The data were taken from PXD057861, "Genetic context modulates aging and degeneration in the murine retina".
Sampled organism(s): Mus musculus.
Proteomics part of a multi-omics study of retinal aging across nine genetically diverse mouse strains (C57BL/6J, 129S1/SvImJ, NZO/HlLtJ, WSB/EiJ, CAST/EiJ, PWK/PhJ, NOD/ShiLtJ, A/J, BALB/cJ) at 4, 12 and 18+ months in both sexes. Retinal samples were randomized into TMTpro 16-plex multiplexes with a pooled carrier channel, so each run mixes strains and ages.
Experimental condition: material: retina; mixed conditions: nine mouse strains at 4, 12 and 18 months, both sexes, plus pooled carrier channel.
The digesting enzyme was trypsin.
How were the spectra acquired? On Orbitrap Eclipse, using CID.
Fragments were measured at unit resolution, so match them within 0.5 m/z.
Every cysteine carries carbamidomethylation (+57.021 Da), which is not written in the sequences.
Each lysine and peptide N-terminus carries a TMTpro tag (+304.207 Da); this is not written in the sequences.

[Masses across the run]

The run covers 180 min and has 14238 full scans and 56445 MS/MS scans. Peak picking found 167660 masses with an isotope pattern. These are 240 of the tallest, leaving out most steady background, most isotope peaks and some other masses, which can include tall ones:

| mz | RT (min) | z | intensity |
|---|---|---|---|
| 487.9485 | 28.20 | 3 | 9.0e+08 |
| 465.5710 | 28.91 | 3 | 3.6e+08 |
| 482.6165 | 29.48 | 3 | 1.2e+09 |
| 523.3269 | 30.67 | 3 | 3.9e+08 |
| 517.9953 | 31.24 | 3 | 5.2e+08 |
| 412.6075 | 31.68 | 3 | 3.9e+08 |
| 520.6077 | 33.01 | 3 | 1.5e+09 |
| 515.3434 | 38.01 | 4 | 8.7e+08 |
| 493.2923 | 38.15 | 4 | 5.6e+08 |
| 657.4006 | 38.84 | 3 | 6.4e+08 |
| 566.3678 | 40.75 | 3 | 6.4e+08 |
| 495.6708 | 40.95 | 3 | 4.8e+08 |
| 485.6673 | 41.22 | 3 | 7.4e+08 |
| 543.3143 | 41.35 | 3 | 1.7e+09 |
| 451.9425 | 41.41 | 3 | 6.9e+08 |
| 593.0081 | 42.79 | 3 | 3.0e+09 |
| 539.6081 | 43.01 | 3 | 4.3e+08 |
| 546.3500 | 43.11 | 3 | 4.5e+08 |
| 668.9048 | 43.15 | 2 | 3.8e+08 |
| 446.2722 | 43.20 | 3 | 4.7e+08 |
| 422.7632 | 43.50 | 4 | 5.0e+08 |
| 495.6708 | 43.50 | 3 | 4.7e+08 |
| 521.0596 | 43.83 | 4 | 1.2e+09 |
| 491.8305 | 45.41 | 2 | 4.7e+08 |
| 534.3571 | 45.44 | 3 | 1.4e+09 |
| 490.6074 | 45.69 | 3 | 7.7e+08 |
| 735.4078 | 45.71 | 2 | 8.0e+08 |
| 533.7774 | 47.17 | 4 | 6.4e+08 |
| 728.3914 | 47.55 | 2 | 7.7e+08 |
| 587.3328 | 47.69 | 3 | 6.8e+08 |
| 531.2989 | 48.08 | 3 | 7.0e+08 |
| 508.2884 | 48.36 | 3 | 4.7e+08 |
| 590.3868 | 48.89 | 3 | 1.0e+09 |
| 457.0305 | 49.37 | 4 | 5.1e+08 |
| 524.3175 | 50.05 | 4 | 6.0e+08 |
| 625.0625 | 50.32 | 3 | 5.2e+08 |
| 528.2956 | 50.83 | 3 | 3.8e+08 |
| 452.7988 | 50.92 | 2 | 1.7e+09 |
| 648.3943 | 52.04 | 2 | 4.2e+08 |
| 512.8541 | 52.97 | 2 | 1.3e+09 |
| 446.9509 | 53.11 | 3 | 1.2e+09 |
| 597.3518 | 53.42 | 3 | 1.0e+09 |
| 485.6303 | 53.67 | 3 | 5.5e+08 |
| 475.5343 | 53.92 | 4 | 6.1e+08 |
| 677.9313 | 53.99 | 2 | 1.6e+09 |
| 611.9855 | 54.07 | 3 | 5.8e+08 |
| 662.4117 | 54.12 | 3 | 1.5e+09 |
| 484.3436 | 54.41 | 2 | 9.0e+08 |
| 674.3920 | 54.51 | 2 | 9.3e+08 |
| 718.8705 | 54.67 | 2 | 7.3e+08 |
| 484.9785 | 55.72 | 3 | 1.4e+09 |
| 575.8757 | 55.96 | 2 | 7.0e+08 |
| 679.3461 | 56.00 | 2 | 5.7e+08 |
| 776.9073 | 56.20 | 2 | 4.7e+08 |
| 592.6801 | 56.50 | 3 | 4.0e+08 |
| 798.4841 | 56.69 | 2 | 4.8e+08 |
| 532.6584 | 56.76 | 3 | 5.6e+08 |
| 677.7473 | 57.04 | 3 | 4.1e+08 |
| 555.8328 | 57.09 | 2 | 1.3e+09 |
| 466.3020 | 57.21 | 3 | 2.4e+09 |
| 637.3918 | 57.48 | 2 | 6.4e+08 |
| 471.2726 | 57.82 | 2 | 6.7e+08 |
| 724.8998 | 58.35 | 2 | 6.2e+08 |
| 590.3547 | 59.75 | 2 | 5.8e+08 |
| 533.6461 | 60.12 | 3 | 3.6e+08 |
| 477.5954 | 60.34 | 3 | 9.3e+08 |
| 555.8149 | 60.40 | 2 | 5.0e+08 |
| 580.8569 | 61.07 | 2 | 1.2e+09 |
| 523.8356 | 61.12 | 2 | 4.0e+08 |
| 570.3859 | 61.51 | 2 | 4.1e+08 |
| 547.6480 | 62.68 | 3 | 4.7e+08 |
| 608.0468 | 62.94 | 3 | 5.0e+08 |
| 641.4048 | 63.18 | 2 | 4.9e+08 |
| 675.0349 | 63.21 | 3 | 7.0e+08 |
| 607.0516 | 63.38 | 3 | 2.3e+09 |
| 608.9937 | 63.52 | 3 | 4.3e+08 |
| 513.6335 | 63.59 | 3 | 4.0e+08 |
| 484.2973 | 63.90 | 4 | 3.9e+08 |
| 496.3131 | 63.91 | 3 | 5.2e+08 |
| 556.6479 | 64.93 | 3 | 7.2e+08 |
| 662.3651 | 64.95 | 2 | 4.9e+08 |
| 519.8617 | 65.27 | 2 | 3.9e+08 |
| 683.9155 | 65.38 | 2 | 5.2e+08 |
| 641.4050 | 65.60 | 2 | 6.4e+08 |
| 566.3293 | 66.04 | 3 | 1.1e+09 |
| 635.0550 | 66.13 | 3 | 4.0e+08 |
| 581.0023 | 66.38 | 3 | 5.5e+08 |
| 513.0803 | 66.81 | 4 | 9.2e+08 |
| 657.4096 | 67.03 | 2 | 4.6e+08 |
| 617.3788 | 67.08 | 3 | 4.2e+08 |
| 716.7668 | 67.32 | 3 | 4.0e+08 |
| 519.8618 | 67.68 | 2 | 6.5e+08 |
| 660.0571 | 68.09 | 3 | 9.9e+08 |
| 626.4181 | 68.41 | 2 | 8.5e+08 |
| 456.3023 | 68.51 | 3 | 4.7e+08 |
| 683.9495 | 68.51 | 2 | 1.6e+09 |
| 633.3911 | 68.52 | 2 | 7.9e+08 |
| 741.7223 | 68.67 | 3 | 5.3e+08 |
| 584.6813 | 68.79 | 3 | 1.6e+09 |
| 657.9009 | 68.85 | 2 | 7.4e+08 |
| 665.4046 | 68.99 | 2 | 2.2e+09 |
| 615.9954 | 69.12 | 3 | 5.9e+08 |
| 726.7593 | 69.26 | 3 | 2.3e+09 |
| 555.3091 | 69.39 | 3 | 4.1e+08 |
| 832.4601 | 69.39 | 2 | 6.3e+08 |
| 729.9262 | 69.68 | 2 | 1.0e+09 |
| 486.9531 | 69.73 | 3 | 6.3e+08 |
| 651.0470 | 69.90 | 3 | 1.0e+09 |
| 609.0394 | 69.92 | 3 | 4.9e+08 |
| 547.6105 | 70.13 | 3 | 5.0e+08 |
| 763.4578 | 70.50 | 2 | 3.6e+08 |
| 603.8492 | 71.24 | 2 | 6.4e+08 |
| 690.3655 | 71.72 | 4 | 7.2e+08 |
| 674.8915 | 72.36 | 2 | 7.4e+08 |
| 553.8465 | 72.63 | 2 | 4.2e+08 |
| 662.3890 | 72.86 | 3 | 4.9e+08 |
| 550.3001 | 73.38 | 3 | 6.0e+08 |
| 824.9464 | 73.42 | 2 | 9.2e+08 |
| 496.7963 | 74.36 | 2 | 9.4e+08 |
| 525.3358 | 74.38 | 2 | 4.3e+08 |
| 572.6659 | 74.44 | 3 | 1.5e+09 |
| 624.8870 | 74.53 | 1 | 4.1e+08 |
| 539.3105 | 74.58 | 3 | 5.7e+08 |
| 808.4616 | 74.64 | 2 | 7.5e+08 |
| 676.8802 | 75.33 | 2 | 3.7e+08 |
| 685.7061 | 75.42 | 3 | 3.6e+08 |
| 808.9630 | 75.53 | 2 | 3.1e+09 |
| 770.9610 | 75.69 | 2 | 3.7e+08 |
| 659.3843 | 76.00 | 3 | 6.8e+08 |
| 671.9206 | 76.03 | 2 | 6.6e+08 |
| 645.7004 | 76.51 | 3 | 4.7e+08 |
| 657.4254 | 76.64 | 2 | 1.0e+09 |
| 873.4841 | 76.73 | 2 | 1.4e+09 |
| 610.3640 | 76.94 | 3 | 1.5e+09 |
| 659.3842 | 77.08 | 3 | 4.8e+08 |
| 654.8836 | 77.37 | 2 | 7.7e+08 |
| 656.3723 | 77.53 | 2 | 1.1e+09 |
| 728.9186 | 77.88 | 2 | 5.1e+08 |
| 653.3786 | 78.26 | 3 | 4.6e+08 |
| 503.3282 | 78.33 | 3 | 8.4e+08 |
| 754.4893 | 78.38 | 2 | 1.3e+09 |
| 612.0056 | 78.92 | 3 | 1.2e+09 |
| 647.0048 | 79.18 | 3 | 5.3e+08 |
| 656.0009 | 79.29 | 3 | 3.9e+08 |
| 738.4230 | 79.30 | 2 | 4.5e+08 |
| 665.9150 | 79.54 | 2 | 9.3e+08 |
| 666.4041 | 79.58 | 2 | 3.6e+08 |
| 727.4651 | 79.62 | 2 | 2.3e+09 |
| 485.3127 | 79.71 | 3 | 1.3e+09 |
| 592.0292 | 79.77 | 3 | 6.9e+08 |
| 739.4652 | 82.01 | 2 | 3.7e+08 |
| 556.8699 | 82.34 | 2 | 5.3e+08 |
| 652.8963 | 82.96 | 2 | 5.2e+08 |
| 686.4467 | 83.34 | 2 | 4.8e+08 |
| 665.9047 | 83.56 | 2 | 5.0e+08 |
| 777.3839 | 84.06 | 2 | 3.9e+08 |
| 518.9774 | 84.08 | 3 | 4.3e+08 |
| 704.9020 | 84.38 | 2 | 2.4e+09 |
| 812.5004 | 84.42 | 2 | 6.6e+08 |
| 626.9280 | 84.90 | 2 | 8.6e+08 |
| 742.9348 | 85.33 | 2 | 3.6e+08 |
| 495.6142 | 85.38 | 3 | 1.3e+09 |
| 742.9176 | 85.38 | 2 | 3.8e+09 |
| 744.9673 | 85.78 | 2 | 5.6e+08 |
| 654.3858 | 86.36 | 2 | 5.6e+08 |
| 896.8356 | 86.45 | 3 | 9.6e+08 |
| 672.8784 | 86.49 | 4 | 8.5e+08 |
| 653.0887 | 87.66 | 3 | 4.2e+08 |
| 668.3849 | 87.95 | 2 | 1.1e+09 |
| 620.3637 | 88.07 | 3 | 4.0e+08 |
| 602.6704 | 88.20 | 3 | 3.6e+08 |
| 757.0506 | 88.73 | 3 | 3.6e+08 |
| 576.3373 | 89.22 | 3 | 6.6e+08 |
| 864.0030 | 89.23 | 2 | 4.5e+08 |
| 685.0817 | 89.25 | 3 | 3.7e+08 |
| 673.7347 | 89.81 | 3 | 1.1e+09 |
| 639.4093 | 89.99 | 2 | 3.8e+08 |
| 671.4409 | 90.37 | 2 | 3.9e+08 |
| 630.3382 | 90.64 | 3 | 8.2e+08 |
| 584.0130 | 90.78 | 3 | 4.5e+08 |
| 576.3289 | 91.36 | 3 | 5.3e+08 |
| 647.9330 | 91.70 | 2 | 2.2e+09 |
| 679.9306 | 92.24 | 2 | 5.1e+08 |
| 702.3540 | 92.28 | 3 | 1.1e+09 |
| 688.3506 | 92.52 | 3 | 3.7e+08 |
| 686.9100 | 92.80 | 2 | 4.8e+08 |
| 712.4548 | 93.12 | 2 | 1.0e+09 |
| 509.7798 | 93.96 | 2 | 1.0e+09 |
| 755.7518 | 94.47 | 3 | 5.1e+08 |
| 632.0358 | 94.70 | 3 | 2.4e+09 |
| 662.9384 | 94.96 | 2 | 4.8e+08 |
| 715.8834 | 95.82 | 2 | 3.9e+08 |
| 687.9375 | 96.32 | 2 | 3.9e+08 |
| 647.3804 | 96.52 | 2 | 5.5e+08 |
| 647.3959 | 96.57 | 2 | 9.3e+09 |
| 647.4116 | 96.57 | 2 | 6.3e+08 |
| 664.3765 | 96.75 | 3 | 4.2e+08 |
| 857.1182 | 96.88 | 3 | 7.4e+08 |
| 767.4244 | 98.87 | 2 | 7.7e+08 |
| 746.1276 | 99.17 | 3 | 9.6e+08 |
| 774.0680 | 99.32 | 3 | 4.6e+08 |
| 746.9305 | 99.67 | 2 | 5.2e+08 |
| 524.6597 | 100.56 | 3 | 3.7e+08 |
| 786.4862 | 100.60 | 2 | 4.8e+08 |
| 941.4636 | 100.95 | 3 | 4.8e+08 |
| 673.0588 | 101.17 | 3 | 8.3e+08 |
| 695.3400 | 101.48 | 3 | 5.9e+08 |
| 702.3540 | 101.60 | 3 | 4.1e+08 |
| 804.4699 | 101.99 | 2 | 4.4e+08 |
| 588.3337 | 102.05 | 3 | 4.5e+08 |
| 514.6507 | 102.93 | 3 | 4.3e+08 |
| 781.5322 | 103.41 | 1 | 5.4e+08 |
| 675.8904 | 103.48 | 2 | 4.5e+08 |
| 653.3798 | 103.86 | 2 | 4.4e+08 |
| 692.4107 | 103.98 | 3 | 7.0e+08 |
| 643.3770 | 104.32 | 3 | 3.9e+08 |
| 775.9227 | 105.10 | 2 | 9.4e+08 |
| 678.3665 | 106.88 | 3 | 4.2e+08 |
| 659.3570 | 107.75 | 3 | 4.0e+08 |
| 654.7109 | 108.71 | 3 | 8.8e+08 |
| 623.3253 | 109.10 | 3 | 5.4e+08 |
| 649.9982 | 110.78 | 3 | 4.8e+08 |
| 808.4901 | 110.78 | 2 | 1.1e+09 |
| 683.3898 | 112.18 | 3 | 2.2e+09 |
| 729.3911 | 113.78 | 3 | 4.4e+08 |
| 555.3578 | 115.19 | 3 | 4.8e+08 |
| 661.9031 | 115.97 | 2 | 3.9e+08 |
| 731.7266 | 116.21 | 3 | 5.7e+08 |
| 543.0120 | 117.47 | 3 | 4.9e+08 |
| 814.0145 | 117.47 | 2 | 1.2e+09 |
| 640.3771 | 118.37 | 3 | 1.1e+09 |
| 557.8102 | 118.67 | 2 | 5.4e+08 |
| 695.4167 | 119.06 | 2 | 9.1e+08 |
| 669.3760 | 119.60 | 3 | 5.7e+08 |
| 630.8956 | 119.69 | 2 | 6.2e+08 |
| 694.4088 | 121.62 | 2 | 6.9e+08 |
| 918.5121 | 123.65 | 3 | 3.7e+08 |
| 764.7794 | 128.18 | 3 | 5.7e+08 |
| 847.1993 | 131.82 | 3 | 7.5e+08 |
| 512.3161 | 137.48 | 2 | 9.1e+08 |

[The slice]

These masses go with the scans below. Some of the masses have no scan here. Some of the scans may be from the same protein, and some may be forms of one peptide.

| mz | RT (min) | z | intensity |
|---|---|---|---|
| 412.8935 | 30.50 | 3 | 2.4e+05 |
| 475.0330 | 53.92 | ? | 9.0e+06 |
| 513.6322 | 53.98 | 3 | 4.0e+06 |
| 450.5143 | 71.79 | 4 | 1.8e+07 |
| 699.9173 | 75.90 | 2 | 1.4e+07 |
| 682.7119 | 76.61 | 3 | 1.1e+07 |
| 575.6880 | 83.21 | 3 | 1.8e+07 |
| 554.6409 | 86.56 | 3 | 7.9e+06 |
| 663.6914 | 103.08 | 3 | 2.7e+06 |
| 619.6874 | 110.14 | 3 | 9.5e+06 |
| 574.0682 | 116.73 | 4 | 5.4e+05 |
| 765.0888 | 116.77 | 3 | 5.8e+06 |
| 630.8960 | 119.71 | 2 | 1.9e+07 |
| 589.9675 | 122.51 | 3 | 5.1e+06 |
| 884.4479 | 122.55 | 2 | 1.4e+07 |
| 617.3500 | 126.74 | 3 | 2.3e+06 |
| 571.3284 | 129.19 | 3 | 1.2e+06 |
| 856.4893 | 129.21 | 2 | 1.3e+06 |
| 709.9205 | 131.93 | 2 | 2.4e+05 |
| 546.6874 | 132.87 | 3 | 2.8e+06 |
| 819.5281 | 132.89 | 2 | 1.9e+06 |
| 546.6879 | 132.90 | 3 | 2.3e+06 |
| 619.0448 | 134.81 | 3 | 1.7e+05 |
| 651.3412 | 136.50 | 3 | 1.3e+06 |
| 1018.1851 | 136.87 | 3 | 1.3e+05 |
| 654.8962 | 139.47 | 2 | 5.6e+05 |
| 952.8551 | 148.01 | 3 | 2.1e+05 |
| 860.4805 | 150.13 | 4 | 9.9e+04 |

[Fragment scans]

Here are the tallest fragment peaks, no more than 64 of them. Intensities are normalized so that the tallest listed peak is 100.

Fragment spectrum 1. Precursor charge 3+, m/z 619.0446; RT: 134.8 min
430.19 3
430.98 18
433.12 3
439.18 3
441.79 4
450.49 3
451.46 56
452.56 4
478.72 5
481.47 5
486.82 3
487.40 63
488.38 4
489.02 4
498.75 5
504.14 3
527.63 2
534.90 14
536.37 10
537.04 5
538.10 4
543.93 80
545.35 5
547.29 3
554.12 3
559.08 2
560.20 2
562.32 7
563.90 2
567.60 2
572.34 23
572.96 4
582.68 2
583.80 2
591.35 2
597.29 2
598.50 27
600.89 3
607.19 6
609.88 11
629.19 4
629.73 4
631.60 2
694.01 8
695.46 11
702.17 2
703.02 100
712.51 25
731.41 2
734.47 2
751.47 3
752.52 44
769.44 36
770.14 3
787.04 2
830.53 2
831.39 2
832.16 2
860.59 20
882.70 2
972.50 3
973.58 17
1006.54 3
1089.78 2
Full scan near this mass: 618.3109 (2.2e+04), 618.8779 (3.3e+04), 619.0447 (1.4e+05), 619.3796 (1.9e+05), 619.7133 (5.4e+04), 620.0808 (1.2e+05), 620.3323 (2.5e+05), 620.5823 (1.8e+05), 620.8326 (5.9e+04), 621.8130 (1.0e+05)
Plausible peptides: {"LEALELLGNFK": "confident"}
Source protein: Vesicle-fusing ATPase (Nsf, P46460)
Annotation:
| m/z | ion |
|---|---|
| 703.02 | b10²⁺ |
| 543.93 | b7²⁺ |
| 487.40 | b6²⁺ |
| 451.46 | y1 |
| 752.52 | y4-NH3 |
| 769.44 | y4 |
| 598.50 | y2 |
| 712.51 | y3 |
| 572.34 | b8²⁺ |
| 860.59 | b5 |
| 430.98 | b5²⁺ |
| 973.58 | b6 |
| 534.90 | b7-H2O²⁺ |
| 695.46 | y3-NH3 |
| 694.01 | b10-H2O²⁺ |
| 452.56 | y1+i |
| 547.29 | b2 |
| 731.41 | b4 |
| 882.70 | y5 |

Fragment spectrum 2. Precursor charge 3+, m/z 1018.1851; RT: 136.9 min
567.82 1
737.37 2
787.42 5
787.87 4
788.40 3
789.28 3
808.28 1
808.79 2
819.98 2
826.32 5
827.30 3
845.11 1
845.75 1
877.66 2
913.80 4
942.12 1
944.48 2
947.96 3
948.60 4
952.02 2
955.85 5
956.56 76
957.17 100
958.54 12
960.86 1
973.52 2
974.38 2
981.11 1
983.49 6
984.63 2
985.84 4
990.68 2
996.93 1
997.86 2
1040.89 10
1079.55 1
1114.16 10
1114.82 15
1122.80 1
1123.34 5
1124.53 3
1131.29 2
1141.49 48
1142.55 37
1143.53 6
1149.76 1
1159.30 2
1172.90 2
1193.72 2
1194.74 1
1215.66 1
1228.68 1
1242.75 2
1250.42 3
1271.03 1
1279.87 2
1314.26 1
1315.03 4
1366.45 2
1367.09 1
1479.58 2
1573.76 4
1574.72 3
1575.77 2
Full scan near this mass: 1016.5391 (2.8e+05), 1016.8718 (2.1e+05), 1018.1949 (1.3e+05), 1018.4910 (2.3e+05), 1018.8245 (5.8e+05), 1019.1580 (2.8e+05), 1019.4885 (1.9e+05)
Plausible peptides: {"GDFLASLENDIKPAFGTNQEDY": "confident"}
Source protein: Vesicle-fusing ATPase (Nsf, P46460)
Annotation:
| m/z | ion |
|---|---|
| 956.56 | b12²⁺ |
| 1141.49 | y10 |
| 1142.55 | y10+i |
| 958.54 | y14²⁺ |
| 1040.89 | b14²⁺ |
| 1114.16 | b15²⁺ or y17-H2O²⁺ |
| 826.32 | y7 |
| 787.42 | y11²⁺ |
| 1573.76 | y11 |
| 1250.42 | b18²⁺ |
| 827.30 | y7+i |
| 1574.72 | y11+i |
| 990.68 | b7-H2O |
| 737.37 | b4 |
| 1479.58 | b11 |
| 973.52 | y8 |

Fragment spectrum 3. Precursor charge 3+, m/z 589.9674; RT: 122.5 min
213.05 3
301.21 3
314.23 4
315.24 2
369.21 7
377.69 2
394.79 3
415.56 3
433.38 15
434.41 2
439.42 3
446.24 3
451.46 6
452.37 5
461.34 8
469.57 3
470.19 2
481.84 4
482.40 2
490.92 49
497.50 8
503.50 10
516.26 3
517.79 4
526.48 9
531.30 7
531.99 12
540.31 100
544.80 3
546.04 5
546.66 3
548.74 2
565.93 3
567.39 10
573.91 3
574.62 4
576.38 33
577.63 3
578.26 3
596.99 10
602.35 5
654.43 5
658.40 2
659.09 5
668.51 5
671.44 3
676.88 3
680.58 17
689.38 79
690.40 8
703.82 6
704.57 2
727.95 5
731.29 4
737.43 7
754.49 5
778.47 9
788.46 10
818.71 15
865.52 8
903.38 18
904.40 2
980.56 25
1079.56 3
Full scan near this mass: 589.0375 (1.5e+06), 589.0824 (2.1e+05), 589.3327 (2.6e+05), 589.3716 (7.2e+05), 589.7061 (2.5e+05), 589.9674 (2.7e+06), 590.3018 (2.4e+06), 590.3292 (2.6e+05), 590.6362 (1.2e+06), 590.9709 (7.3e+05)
Plausible peptides: {"FDLGQDVIDFTGH": "confident"}
Source protein: Rab GDP dissociation inhibitor alpha (Gdi1, P50396) (or a close relative)
Annotation:
| m/z | ion |
|---|---|
| 540.31 | b7²⁺ |
| 689.38 | y6 |
| 490.92 | b6²⁺ |
| 576.38 | y5 |
| 980.56 | b6 |
| 903.38 | y8 |
| 680.58 | b3 |
| 433.38 | b5²⁺ |
| 567.39 | b2 |
| 596.99 | b8²⁺ |
| 788.46 | y7 |
| 778.47 | b11²⁺ |
| 461.34 | y4 |
| 690.40 | y6+i |
| 865.52 | b5 |
| 737.43 | b4 |
| 727.95 | b10²⁺ |
| 654.43 | b9²⁺ |
| 659.09 | y12²⁺ |
| 314.23 | y3 |
| 1079.56 | b7 |
| 516.26 | y9²⁺ |
| 544.80 | y10²⁺ |
| 394.79 | y7²⁺ |
| 904.40 | y8+i |

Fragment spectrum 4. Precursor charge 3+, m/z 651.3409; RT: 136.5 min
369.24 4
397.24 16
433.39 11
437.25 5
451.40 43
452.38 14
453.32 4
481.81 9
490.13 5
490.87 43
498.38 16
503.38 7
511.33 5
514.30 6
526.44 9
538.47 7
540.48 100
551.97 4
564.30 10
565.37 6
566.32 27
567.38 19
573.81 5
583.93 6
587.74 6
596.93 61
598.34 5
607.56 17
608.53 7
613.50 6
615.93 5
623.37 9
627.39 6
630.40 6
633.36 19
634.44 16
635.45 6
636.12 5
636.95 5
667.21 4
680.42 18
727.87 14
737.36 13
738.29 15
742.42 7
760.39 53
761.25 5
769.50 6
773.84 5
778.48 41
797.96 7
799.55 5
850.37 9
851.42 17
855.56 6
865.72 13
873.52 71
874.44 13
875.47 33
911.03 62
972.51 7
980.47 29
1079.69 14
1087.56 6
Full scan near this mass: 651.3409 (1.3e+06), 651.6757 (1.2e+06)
Compared with scan 3, this peptide measures about 184.12 Da heavier. Shared peaks include scan 3's b5²⁺, b6, b6²⁺, b7, b7²⁺, b8²⁺, b10²⁺ and b11²⁺. Moved by the same mass: that scan's y3 to 498.38 (y5 here), y5 to 760.39 (y7 here), y6 to 873.52 (y8 here), y7 to 972.51 (y9 here), y8 to 1087.56 (y10 here).
Plausible peptides: {"FDLGQDVIDFTGHAL": "confident"}
Source protein: Rab GDP dissociation inhibitor alpha (Gdi1, P50396)
Annotation:
| m/z | ion |
|---|---|
| 540.48 | b7²⁺ |
| 873.52 | y8 |
| 911.03 | b14²⁺ |
| 596.93 | b8²⁺ |
| 760.39 | y7 |
| 490.87 | b6²⁺ |
| 778.48 | b11²⁺ |
| 875.47 | b13²⁺ |
| 980.47 | b6 |
| 680.42 | b3 |
| 397.24 | y4 |
| 498.38 | y5 |
| 727.87 | b10²⁺ |
| 1079.69 | b7 |
| 737.36 | b4 |
| 874.44 | y8+i |
| 433.39 | b5²⁺ |
| 797.96 | b12-H2O²⁺ |
| 972.51 | y9 |
| 627.39 | y6-H2O |
| 1087.56 | y10 |
| 636.95 | y12²⁺ |
| 437.25 | y8²⁺ |
| 761.25 | y7+i |

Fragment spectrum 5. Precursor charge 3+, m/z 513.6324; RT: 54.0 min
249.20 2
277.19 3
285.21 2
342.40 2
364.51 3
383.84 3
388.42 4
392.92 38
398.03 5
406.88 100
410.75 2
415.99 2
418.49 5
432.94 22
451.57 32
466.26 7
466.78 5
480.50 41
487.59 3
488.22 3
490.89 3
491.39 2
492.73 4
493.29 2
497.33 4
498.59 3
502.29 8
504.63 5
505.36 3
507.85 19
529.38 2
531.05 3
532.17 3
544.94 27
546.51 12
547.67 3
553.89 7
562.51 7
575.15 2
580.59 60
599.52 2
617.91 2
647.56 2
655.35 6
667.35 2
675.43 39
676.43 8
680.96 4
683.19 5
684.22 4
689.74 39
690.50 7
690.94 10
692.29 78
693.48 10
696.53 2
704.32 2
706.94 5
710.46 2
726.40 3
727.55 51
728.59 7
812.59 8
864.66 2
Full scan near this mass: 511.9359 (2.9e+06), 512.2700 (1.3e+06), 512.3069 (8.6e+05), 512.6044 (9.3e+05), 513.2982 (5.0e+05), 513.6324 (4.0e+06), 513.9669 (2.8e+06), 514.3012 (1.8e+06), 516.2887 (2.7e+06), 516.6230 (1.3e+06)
Plausible peptides: {"LQEHFEK": "confident"}
Source protein: Protein PTHB1 (Bbs9, Q811G0)
Annotation:
| m/z | ion |
|---|---|
| 406.88 | b4²⁺ |
| 580.59 | y2 |
| 727.55 | y3 |
| 480.50 | b5²⁺ |
| 675.43 | b3 |
| 451.57 | y1 |
| 544.94 | b6²⁺ |
| 432.94 | y4²⁺ |
| 507.85 | precursor-H2O³⁺ |
| 546.51 | b2 |
| 812.59 | b4 |
| 676.43 | b3+i |
| 562.51 | y2-H2O |
| 728.59 | y3+i |
| 418.49 | b1 |
| 547.67 | b2+i |
| 864.66 | y4 |
| 647.56 | a3 |

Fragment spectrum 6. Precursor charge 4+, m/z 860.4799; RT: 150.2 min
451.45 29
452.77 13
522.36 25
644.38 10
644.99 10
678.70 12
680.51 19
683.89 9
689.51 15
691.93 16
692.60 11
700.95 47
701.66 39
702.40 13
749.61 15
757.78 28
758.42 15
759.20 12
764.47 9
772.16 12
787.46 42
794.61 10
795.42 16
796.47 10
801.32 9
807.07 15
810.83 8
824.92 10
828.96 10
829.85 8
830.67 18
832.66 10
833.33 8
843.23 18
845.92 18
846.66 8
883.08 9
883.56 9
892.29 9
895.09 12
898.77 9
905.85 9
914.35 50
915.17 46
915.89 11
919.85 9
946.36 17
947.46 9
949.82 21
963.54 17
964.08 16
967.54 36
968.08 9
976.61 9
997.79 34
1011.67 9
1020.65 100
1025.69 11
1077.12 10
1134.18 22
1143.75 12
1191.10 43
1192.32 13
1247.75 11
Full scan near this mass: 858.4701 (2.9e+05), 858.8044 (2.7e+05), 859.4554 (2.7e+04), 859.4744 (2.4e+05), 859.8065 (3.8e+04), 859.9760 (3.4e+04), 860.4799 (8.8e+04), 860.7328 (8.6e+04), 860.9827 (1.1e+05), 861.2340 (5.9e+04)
Plausible peptides: {"IDGVEQLNNILVIGMTNRPDLIDEALLR": "likely"}
Source protein: Vesicle-fusing ATPase (Nsf, P46460), if the peptide is right
Annotation:
| m/z | ion |
|---|---|
| 914.35 | y16²⁺ |
| 700.95 | b10²⁺ |
| 1191.10 | y21²⁺ |
| 963.54 | y17²⁺ |
| 689.51 | b4 |
| 828.96 | y14²⁺ |
| 892.29 | b14²⁺ |

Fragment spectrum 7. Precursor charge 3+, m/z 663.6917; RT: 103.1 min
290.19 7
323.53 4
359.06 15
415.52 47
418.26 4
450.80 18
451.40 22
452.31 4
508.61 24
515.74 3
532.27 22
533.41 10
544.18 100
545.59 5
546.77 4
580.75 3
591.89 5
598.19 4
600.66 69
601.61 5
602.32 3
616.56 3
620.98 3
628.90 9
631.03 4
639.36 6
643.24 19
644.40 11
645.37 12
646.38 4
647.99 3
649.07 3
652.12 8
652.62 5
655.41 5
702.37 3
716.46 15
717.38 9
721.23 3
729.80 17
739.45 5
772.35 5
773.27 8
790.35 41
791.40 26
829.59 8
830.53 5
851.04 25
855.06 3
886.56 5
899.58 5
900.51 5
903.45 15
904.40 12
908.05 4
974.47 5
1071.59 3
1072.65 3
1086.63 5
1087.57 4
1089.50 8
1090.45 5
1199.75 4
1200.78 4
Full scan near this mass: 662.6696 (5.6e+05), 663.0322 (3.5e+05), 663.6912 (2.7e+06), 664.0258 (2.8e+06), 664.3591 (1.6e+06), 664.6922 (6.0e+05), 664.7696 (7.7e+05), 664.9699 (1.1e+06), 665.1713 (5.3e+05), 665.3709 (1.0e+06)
Plausible peptides: {"QVIALADAIEENQDR": "confident"}
Source protein: Protein PTHB1 (Bbs9, Q811G0)
Annotation:
| m/z | ion |
|---|---|
| 544.18 | b8²⁺ |
| 600.66 | b9²⁺ |
| 415.52 | b5²⁺ |
| 790.35 | y6 |
| 791.40 | y6+i |
| 508.61 | b7²⁺ |
| 532.27 | y4 |
| 643.24 | y5-H2O |
| 450.80 | b6²⁺ |
| 729.80 | y13²⁺ or b11²⁺ |
| 903.45 | y7 |
| 716.46 | b4 |
| 645.37 | b3 |
| 533.41 | y4+i |
| 717.38 | b4+i |
| 773.27 | y6-NH3 |
| 1089.50 | y9 |
| 829.59 | b5 |
| 290.19 | y2 |
| 1090.45 | y9+i |
| 772.35 | y6-H2O |
| 974.47 | y8 |
| 830.53 | b5+i |
| 1086.63 | b8 |
| 908.05 | b14²⁺ |
| 418.26 | y3 |
| 1199.75 | b9 |
| 646.38 | b3+i |
| 580.75 | y10²⁺ |

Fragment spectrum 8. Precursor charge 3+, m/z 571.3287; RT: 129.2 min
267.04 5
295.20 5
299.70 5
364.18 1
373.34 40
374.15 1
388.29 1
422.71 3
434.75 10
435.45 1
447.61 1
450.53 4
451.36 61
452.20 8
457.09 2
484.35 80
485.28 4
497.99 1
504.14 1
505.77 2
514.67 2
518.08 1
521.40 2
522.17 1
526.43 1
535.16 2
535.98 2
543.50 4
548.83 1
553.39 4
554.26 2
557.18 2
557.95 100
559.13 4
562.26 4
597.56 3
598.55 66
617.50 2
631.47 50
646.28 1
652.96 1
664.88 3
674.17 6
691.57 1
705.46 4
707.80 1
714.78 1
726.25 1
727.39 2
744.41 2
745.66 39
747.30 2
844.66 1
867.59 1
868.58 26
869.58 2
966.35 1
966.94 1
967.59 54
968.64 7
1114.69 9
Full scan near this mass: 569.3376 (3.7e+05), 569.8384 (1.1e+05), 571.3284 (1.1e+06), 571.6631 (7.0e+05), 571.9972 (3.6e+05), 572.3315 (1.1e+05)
Plausible peptides: {"VWDYVFFK": "confident"}
Source protein: Leucine--tRNA ligase, cytoplasmic (Lars1, Q8BMJ2)
Annotation:
| m/z | ion |
|---|---|
| 557.95 | b6²⁺ |
| 484.35 | b5²⁺ |
| 598.55 | y2 |
| 451.36 | y1 |
| 967.59 | b5 |
| 631.47 | b7²⁺ |
| 373.34 | y3²⁺ |
| 745.66 | y3 |
| 868.58 | b4 |
| 434.75 | b4²⁺ |
| 1114.69 | b6 |
| 452.20 | y1+i |
| 968.64 | b5+i |
| 299.70 | y2²⁺ |
| 705.46 | b3 |
| 422.71 | y4²⁺ |
| 869.58 | b4+i |
| 844.66 | y4 |

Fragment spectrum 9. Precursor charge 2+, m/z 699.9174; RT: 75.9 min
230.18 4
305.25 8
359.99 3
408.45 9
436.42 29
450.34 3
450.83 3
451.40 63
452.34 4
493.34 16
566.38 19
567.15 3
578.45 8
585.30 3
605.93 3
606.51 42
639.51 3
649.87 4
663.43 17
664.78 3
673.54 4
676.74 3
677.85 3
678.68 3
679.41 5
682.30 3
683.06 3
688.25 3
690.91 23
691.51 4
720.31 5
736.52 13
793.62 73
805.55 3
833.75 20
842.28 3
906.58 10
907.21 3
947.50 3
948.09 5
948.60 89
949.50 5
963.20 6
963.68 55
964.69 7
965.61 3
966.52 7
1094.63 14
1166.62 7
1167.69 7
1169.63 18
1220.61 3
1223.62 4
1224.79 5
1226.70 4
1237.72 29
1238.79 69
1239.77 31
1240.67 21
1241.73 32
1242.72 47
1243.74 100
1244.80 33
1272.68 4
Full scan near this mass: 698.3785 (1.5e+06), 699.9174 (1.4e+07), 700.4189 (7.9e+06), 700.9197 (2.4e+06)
Plausible peptides: {"MGIGGLDK": "confident"}
Source protein: Vesicle-fusing ATPase (Nsf, P46460)
Annotation:
| m/z | ion |
|---|---|
| 948.60 | b7 |
| 793.62 | y5 |
| 451.40 | y1 |
| 963.68 | y7 |
| 606.51 | b3 |
| 436.42 | b1 |
| 690.91 | precursor-H2O²⁺ |
| 833.75 | b6 |
| 566.38 | y2 |
| 663.43 | b4 |
| 493.34 | b2 |
| 736.52 | y4 |
| 906.58 | y6 |
| 408.45 | a1 |
| 578.45 | a3 |
| 964.69 | y7+i |
| 679.41 | y3 |
| 949.50 | b7+i |
| 452.34 | y1+i |
| 805.55 | a6 |

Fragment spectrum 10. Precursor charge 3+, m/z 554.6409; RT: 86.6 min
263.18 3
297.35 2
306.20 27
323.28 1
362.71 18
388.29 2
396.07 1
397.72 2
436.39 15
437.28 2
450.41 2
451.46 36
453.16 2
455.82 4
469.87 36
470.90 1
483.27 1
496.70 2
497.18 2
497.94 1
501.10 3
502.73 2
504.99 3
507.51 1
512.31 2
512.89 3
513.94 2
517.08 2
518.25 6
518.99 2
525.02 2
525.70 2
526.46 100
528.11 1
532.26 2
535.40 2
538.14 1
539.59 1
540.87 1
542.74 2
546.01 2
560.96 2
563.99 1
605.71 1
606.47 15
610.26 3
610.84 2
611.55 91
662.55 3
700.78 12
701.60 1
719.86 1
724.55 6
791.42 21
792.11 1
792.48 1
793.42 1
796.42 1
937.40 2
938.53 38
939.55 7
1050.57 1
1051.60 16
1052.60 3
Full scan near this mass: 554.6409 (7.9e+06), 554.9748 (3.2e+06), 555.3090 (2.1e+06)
Plausible peptides: {"EDIEFICK": "confident"}
Source protein: T-complex protein 1 subunit delta (Cct4, P80315)
Annotation:
| m/z | ion |
|---|---|
| 526.46 | b6²⁺ |
| 611.55 | y2 |
| 938.53 | b5 |
| 469.87 | b5²⁺ |
| 451.46 | y1 |
| 306.20 | y2²⁺ |
| 791.42 | b4 |
| 362.71 | y3²⁺ |
| 1051.60 | b6 |
| 436.39 | y4²⁺ |
| 939.55 | b5+i |
| 724.55 | y3 |
| 1052.60 | b6+i |
| 501.10 | y5²⁺ |
| 662.55 | b3 |

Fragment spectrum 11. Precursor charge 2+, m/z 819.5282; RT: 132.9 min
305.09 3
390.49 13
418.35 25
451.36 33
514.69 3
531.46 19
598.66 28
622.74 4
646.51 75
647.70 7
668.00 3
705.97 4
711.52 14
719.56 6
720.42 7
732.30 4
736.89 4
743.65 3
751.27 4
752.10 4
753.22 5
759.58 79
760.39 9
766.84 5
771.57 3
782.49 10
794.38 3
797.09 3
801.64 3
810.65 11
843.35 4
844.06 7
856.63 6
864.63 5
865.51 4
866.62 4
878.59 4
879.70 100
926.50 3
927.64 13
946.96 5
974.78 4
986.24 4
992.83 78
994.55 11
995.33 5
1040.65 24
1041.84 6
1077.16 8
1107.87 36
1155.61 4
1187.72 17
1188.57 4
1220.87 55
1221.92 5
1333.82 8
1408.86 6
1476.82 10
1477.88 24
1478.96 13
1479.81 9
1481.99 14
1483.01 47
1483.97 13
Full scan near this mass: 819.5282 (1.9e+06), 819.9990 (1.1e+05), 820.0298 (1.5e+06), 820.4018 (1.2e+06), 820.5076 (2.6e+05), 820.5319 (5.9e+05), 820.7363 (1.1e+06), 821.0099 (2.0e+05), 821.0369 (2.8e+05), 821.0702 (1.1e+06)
Plausible peptides: {"IIDLPALFK": "confident"}
Source protein: Protein-arginine deiminase type-2 (Padi2, Q08642)
Annotation:
| m/z | ion |
|---|---|
| 879.70 | y5 |
| 759.58 | b4 |
| 992.83 | y6 |
| 646.51 | b3 |
| 1220.87 | y8 |
| 1107.87 | y7 |
| 451.36 | y1 |
| 418.35 | b1 |
| 1040.65 | b7 |
| 531.46 | b2 |
| 1187.72 | b8 |
| 711.52 | y3 |
| 390.49 | a1 |
| 927.64 | b6 |
| 810.65 | precursor-H2O²⁺ |
| 782.49 | y4 |
| 760.39 | b4+i |
| 647.70 | b3+i |
| 1041.84 | b7+i |
| 856.63 | b5 |
| 1221.92 | y8+i |
| 974.78 | y6-H2O |
| 1188.57 | b8+i |

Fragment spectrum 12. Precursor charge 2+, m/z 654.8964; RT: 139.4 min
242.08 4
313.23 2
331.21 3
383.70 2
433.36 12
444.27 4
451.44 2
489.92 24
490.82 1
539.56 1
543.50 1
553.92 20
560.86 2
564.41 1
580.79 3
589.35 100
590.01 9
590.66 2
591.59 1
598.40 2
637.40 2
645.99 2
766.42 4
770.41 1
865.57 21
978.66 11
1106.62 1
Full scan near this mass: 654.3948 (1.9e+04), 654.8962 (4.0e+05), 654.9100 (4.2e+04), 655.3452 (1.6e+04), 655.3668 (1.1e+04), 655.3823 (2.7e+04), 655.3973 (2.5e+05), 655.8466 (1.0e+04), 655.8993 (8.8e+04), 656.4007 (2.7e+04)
Plausible peptides: {"FSNLVLQAL": "confident"}
Source protein: Vesicle-fusing ATPase (Nsf, P46460)
Annotation:
| m/z | ion |
|---|---|
| 865.57 | b5 |
| 978.66 | b6 |
| 444.27 | y4 |
| 766.42 | b4 |
| 331.21 | y3 |
| 645.99 | precursor-H2O²⁺ |
| 313.23 | y3-H2O |
| 1106.62 | b7 |

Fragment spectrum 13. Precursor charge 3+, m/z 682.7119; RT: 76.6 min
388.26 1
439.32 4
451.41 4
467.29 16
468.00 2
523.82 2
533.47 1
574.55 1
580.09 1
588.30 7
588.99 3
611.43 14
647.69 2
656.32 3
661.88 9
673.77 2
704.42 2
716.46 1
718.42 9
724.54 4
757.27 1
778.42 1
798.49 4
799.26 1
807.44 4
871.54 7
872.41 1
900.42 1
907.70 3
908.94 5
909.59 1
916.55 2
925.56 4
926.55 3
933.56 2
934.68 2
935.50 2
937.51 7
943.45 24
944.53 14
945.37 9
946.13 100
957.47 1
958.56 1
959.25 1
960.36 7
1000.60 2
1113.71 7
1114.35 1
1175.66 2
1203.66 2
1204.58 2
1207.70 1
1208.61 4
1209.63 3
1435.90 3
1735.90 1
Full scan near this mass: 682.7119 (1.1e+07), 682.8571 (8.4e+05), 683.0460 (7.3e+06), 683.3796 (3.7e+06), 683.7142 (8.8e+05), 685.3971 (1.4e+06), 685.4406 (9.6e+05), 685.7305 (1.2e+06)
Relative to scan 10, this peptide measures about 384.21 Da heavier. Shared peaks include scan 10's y1, y2 and y3. Moved by the same mass, divided by the ion's charge: scan 10's b4 to 1175.66 (b7 here), b5²⁺ to 661.88 (b8²⁺ here), b6 to 1435.90 (b9 here), b6²⁺ to 718.42 (b9²⁺ here).
Plausible peptides: {"VEREDIEFICK": "confident"}
Source protein: T-complex protein 1 subunit delta (Cct4, P80315)
Annotation:
| m/z | ion |
|---|---|
| 467.29 | b5²⁺ |
| 611.43 | y2 |
| 661.88 | b8²⁺ |
| 718.42 | b9²⁺ |
| 1113.71 | y6 |
| 588.30 | b7²⁺ |
| 871.54 | y4 |
| 724.54 | y3 |
| 451.41 | y1 |
| 798.49 | b10²⁺ |
| 1435.90 | b9 |
| 916.55 | b5-NH3 |
| 1000.60 | y5 |
| 1175.66 | b7 |
| 933.56 | b5 |
| 872.41 | y4+i |

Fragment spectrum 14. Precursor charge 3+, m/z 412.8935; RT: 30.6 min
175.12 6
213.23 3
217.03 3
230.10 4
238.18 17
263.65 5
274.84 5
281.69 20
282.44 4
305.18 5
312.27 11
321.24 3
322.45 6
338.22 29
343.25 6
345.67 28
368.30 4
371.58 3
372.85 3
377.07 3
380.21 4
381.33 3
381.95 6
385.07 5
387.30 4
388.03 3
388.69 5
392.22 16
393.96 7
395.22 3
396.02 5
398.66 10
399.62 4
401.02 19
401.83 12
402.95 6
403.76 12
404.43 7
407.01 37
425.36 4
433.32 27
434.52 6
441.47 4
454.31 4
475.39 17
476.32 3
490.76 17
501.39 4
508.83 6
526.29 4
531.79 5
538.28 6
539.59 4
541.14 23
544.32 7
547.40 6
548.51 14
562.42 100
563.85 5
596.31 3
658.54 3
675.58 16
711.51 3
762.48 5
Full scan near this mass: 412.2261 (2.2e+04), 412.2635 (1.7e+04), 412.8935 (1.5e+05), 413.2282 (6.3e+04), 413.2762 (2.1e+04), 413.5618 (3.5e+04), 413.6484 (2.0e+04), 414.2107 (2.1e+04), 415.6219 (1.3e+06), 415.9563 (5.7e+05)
Plausible peptides: {"QELSHYR": "confident"}
Source protein: D site-binding protein (Dbp, Q60925)
Annotation:
| m/z | ion |
|---|---|
| 562.42 | y4 or b2 |
| 407.01 | precursor-H2O³⁺ |
| 338.22 | y2 or y5²⁺ |
| 433.32 | b1 |
| 281.69 | y4²⁺ or b2²⁺ |
| 475.39 | y3 |
| 238.18 | y3²⁺ |
| 675.58 | b3 or y5 |
| 434.52 | b1+i |
| 762.48 | b4 |
| 476.32 | y3+i |
| 321.24 | y2-NH3 |

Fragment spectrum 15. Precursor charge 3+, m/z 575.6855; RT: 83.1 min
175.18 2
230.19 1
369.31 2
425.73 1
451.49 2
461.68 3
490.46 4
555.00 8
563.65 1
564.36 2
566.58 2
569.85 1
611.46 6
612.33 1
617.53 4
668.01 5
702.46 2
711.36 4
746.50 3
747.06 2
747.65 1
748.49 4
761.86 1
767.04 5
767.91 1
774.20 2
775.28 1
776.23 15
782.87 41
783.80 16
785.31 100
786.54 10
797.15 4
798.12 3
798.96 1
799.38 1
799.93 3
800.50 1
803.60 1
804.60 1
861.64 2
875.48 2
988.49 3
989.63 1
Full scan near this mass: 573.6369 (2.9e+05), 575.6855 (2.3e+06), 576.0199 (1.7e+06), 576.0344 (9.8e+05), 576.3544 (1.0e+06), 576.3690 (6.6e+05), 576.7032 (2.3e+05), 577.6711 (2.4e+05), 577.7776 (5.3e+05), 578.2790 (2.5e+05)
Plausible peptides: {"KLEELLSER": "confident"}
Source protein: Protein PTHB1 (Bbs9, Q811G0)
Annotation:
| m/z | ion |
|---|---|
| 776.23 | b8²⁺ |
| 555.00 | b4²⁺ |
| 611.46 | b5²⁺ |
| 767.04 | b8-H2O²⁺ |
| 668.01 | b6²⁺ |
| 490.46 | b3²⁺ |
| 617.53 | y5 |
| 988.49 | y8 |
| 746.50 | y6 |
| 369.31 | b1²⁺ |
| 989.63 | y8+i |

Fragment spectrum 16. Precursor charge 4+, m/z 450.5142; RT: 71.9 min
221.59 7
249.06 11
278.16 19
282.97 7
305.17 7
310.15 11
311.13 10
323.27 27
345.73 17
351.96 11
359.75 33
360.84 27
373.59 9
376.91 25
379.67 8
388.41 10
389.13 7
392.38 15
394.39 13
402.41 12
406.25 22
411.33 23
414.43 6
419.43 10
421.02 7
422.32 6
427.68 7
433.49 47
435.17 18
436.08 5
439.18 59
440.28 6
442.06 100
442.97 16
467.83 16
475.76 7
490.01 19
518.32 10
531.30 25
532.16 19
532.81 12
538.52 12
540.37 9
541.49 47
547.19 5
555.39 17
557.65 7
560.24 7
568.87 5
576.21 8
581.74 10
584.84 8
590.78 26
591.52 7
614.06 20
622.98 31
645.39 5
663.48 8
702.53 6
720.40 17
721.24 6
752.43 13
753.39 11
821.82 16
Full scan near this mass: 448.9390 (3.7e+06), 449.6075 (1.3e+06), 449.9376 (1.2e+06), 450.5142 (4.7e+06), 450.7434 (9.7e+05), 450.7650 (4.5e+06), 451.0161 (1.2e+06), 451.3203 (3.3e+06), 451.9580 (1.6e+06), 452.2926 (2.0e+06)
Plausible peptides: {"HIYFITGET(-h2o)K": "possible", "HIYFITGE(-h2o)TK": "possible"}
The site of the modification is ambiguous.
Source protein: Heat shock protein HSP 90-alpha (Hsp90aa1, P07901)
Annotation under the best match:
| m/z | ion |
|---|---|
| 442.06 | b1 |
| 541.49 | y7²⁺ |
| 433.49 | b4²⁺ |
| 359.75 | b3²⁺ |
| 622.98 | y8²⁺ |
| 411.33 | y5²⁺ |
| 490.01 | b5²⁺ |
| 278.16 | b2²⁺ |
| 720.40 | y4 |
| 555.39 | b2 |
| 467.83 | y6²⁺ |
| 442.97 | b1+i |
| 540.37 | b6²⁺ |
| 663.48 | y3 |
| 414.43 | a1 |
| 702.53 | y4-H2O |
| 721.24 | y4+i |
| 568.87 | b7²⁺ |
| 645.39 | y3-H2O |

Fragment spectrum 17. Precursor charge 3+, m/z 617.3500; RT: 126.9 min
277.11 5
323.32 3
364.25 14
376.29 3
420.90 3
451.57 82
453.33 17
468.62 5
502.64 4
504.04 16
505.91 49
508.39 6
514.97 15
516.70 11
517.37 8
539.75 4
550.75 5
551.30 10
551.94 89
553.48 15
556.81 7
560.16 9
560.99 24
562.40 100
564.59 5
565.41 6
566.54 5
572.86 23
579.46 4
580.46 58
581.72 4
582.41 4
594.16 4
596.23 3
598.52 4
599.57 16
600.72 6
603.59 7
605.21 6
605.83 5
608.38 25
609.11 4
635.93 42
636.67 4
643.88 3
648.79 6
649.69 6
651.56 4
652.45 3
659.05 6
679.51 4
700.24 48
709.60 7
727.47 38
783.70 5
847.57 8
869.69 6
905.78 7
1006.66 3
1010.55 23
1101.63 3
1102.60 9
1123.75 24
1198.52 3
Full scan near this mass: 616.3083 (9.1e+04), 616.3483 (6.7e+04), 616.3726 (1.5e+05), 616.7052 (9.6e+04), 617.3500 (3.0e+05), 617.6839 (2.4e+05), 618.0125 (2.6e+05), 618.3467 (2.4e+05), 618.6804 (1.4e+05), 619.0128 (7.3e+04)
Plausible peptides: {"AWGLDYLFEK": "confident"}
Source protein: Thiopurine S-methyltransferase (Tpmt, O55060)
Annotation:
| m/z | ion |
|---|---|
| 562.40 | b2 or b7²⁺ |
| 451.57 | y1 |
| 580.46 | y2 |
| 505.91 | b6²⁺ |
| 700.24 | b9²⁺ |
| 635.93 | b8²⁺ |
| 727.47 | y3 |
| 1123.75 | b7 |
| 1010.55 | b6 |
| 553.48 | b7-H2O²⁺ |
| 364.25 | y3²⁺ |
| 560.16 | y6²⁺ |
| 847.57 | b5 |
| 709.60 | y3-H2O |
| 376.29 | b1 |
| 1101.63 | y6-NH3 |
| 420.90 | y4²⁺ |

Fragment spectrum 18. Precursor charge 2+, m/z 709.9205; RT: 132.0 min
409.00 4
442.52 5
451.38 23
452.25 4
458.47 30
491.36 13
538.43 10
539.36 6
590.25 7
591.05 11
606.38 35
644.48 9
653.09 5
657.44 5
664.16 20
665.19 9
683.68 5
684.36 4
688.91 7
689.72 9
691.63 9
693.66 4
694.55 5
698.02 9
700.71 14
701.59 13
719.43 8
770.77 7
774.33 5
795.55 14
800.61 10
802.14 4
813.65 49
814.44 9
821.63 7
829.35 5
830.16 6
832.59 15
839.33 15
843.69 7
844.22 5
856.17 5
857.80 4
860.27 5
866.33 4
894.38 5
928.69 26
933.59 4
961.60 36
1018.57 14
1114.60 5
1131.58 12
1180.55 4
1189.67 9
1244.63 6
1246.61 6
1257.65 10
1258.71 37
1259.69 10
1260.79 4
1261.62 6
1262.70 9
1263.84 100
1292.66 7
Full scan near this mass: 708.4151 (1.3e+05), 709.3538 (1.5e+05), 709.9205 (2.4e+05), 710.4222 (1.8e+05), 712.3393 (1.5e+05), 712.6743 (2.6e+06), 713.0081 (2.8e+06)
Plausible peptides: {"WDIIEGLIR": "confident"}
Source protein: 2,4-dienoyl-CoA reductase [(3E)-enoyl-CoA-producing], mitochondrial (Decr1, Q9CQ62)
Annotation:
| m/z | ion |
|---|---|
| 813.65 | y7 |
| 961.60 | b5 |
| 606.38 | b2 |
| 458.47 | y4 |
| 928.69 | y8 |
| 832.59 | b4 |
| 1018.57 | b6 |
| 795.55 | y7-H2O |
| 491.36 | b1 |
| 1131.58 | b7 |
| 691.63 | a3 |
| 719.43 | b3 |
| 1244.63 | b8 |
| 933.59 | a5 |

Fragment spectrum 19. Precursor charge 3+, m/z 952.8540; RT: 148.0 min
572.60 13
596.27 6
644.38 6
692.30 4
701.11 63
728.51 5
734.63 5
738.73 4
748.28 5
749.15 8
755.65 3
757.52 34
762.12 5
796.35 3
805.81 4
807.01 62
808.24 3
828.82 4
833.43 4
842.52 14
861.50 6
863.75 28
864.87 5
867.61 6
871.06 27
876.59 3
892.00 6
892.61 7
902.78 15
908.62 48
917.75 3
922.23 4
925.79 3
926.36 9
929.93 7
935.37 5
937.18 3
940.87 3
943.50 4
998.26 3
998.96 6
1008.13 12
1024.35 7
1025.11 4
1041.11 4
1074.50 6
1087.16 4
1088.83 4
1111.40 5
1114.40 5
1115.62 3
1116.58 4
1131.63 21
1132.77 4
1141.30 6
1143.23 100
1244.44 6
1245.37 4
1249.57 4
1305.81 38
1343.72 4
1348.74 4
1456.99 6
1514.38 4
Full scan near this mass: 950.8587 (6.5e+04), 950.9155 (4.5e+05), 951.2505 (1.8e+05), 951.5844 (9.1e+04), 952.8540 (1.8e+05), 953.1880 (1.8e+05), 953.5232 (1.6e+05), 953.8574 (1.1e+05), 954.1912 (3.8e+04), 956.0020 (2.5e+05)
Plausible peptides: {"IDGVEQLNNILVIGMTNRPDLID": "confident"}
Source protein: Vesicle-fusing ATPase (Nsf, P46460)
Annotation:
| m/z | ion |
|---|---|
| 1143.23 | b18²⁺ |
| 701.11 | b10²⁺ |
| 807.01 | b12²⁺ |
| 1305.81 | b21²⁺ |
| 757.52 | b11²⁺ |
| 863.75 | b13²⁺ |
| 1131.63 | y10 |
| 842.52 | y7 |
| 572.60 | y5 or b3-H2O |
| 1008.13 | b16²⁺ |
| 926.36 | y8-NH3 |
| 1456.99 | y13 |
| 1074.50 | y9 |
| 728.51 | y6 |
| 1132.77 | y10+i |
| 943.50 | y8 |
| 1343.72 | y12 |

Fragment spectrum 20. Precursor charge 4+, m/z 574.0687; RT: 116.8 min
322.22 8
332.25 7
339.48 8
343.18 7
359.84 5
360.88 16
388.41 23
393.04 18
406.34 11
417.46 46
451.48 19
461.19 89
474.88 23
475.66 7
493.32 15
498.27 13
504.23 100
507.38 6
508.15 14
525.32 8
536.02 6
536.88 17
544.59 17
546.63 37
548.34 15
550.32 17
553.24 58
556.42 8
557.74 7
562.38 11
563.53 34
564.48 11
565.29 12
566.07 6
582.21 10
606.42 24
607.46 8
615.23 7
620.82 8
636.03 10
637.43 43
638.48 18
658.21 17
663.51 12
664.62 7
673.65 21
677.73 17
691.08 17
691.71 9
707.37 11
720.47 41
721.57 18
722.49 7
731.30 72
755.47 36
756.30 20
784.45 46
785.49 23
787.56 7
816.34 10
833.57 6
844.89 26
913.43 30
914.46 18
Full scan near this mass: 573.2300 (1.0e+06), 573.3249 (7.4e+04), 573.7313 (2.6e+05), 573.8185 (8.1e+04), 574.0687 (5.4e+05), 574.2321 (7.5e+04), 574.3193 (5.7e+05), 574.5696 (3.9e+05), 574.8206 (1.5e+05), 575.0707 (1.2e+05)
Relative to scan 9, this peptide measures about 894.43 Da heavier. The peaks in common include that scan's b2, b3, b4 and b6.
Plausible peptides: {"MGIGGLDKEFSDIFR": "confident"}
Source protein: Vesicle-fusing ATPase (Nsf, P46460)
Annotation:
| m/z | ion |
|---|---|
| 731.30 | y9²⁺ |
| 784.45 | y6 |
| 417.46 | b6²⁺ or y3-H2O |
| 637.43 | y5 |
| 720.47 | b5 |
| 755.47 | b9²⁺ |
| 563.53 | y12³⁺ |
| 913.43 | y7 |
| 606.42 | b3 |
| 474.88 | b7²⁺ |
| 785.49 | y6+i |
| 673.65 | y8²⁺ |
| 721.57 | b5+i |
| 914.46 | y7+i |
| 638.48 | y5+i |
| 691.08 | b8²⁺ |
| 550.32 | y4 |
| 493.32 | b2 |
| 663.51 | b4 |
| 816.34 | y11²⁺ |
| 322.22 | y2 |
| 607.46 | b3+i |
| 664.62 | b4+i |
| 787.56 | y10²⁺ |
| 833.57 | b6 |

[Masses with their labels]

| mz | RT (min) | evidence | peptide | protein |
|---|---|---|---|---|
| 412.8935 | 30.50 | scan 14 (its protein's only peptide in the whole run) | QELSHYR | Dbp (rests on one peptide) |
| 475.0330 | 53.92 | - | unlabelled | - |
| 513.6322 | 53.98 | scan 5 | LQEHFEK | Bbs9 |
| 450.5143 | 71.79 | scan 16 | HIYFITGET(-h2o)K (site uncertain) | Hsp90aa1 |
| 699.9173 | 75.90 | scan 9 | MGIGGLDK | Nsf |
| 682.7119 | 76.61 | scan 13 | VEREDIEFICK | Cct4 |
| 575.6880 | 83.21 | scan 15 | KLEELLSER | Bbs9 |
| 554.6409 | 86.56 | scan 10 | EDIEFICK | Cct4 |
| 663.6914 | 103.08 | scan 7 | QVIALADAIEENQDR | Bbs9 |
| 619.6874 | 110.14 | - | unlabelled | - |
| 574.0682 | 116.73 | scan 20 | MGIGGLDKEFSDIFR | Nsf |
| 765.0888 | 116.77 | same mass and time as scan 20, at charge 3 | MGIGGLDKEFSDIFR | Nsf |
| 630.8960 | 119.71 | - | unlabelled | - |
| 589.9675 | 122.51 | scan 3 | FDLGQDVIDFTGH | Gdi1 (or a close relative) |
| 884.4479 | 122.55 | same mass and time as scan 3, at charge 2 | FDLGQDVIDFTGH | Gdi1 (or a close relative) |
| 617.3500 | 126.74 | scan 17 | AWGLDYLFEK | Tpmt |
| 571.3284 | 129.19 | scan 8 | VWDYVFFK | Lars1 |
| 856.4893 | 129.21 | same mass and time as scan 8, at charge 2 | VWDYVFFK | Lars1 |
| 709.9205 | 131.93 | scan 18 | WDIIEGLIR | Decr1 |
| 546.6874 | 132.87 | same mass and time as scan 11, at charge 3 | IIDLPALFK | Padi2 |
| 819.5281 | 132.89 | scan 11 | IIDLPALFK | Padi2 |
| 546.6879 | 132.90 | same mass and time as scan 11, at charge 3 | IIDLPALFK | Padi2 |
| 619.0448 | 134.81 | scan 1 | LEALELLGNFK | Nsf |
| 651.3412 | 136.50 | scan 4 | FDLGQDVIDFTGHAL | Gdi1 |
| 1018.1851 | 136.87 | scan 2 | GDFLASLENDIKPAFGTNQEDY | Nsf |
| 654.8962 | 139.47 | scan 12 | FSNLVLQAL | Nsf |
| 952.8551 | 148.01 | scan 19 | IDGVEQLNNILVIGMTNRPDLID | Nsf |
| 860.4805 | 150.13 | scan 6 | IDGVEQLNNILVIGMTNRPDLIDEALLR (uncertain) | Nsf, if the peptide is right |

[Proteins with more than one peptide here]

- Scans 1, 2, 9, 12, 19 and 20: 6 peptides of Vesicle-fusing ATPase (Nsf, P46460). These scans cover residues 218-232, 358-380, 478-499, 618-626 and 677-687 of its 744 residues. Scan 6 may belong here too.
- Scans 3 and 4: 2 peptides of Rab GDP dissociation inhibitor alpha (Gdi1, P50396). These scans cover residues 175-189 of its 447 residues. 1 of the peptides could also come from a close relative.
- Scans 5, 7 and 15: 3 peptides of Protein PTHB1 (Bbs9, Q811G0). These scans cover residues 619-625, 660-668 and 704-718 of its 885 residues.
- Scans 10 and 13: 2 peptides of T-complex protein 1 subunit delta (Cct4, P80315). These scans cover residues 328-338 of its 539 residues.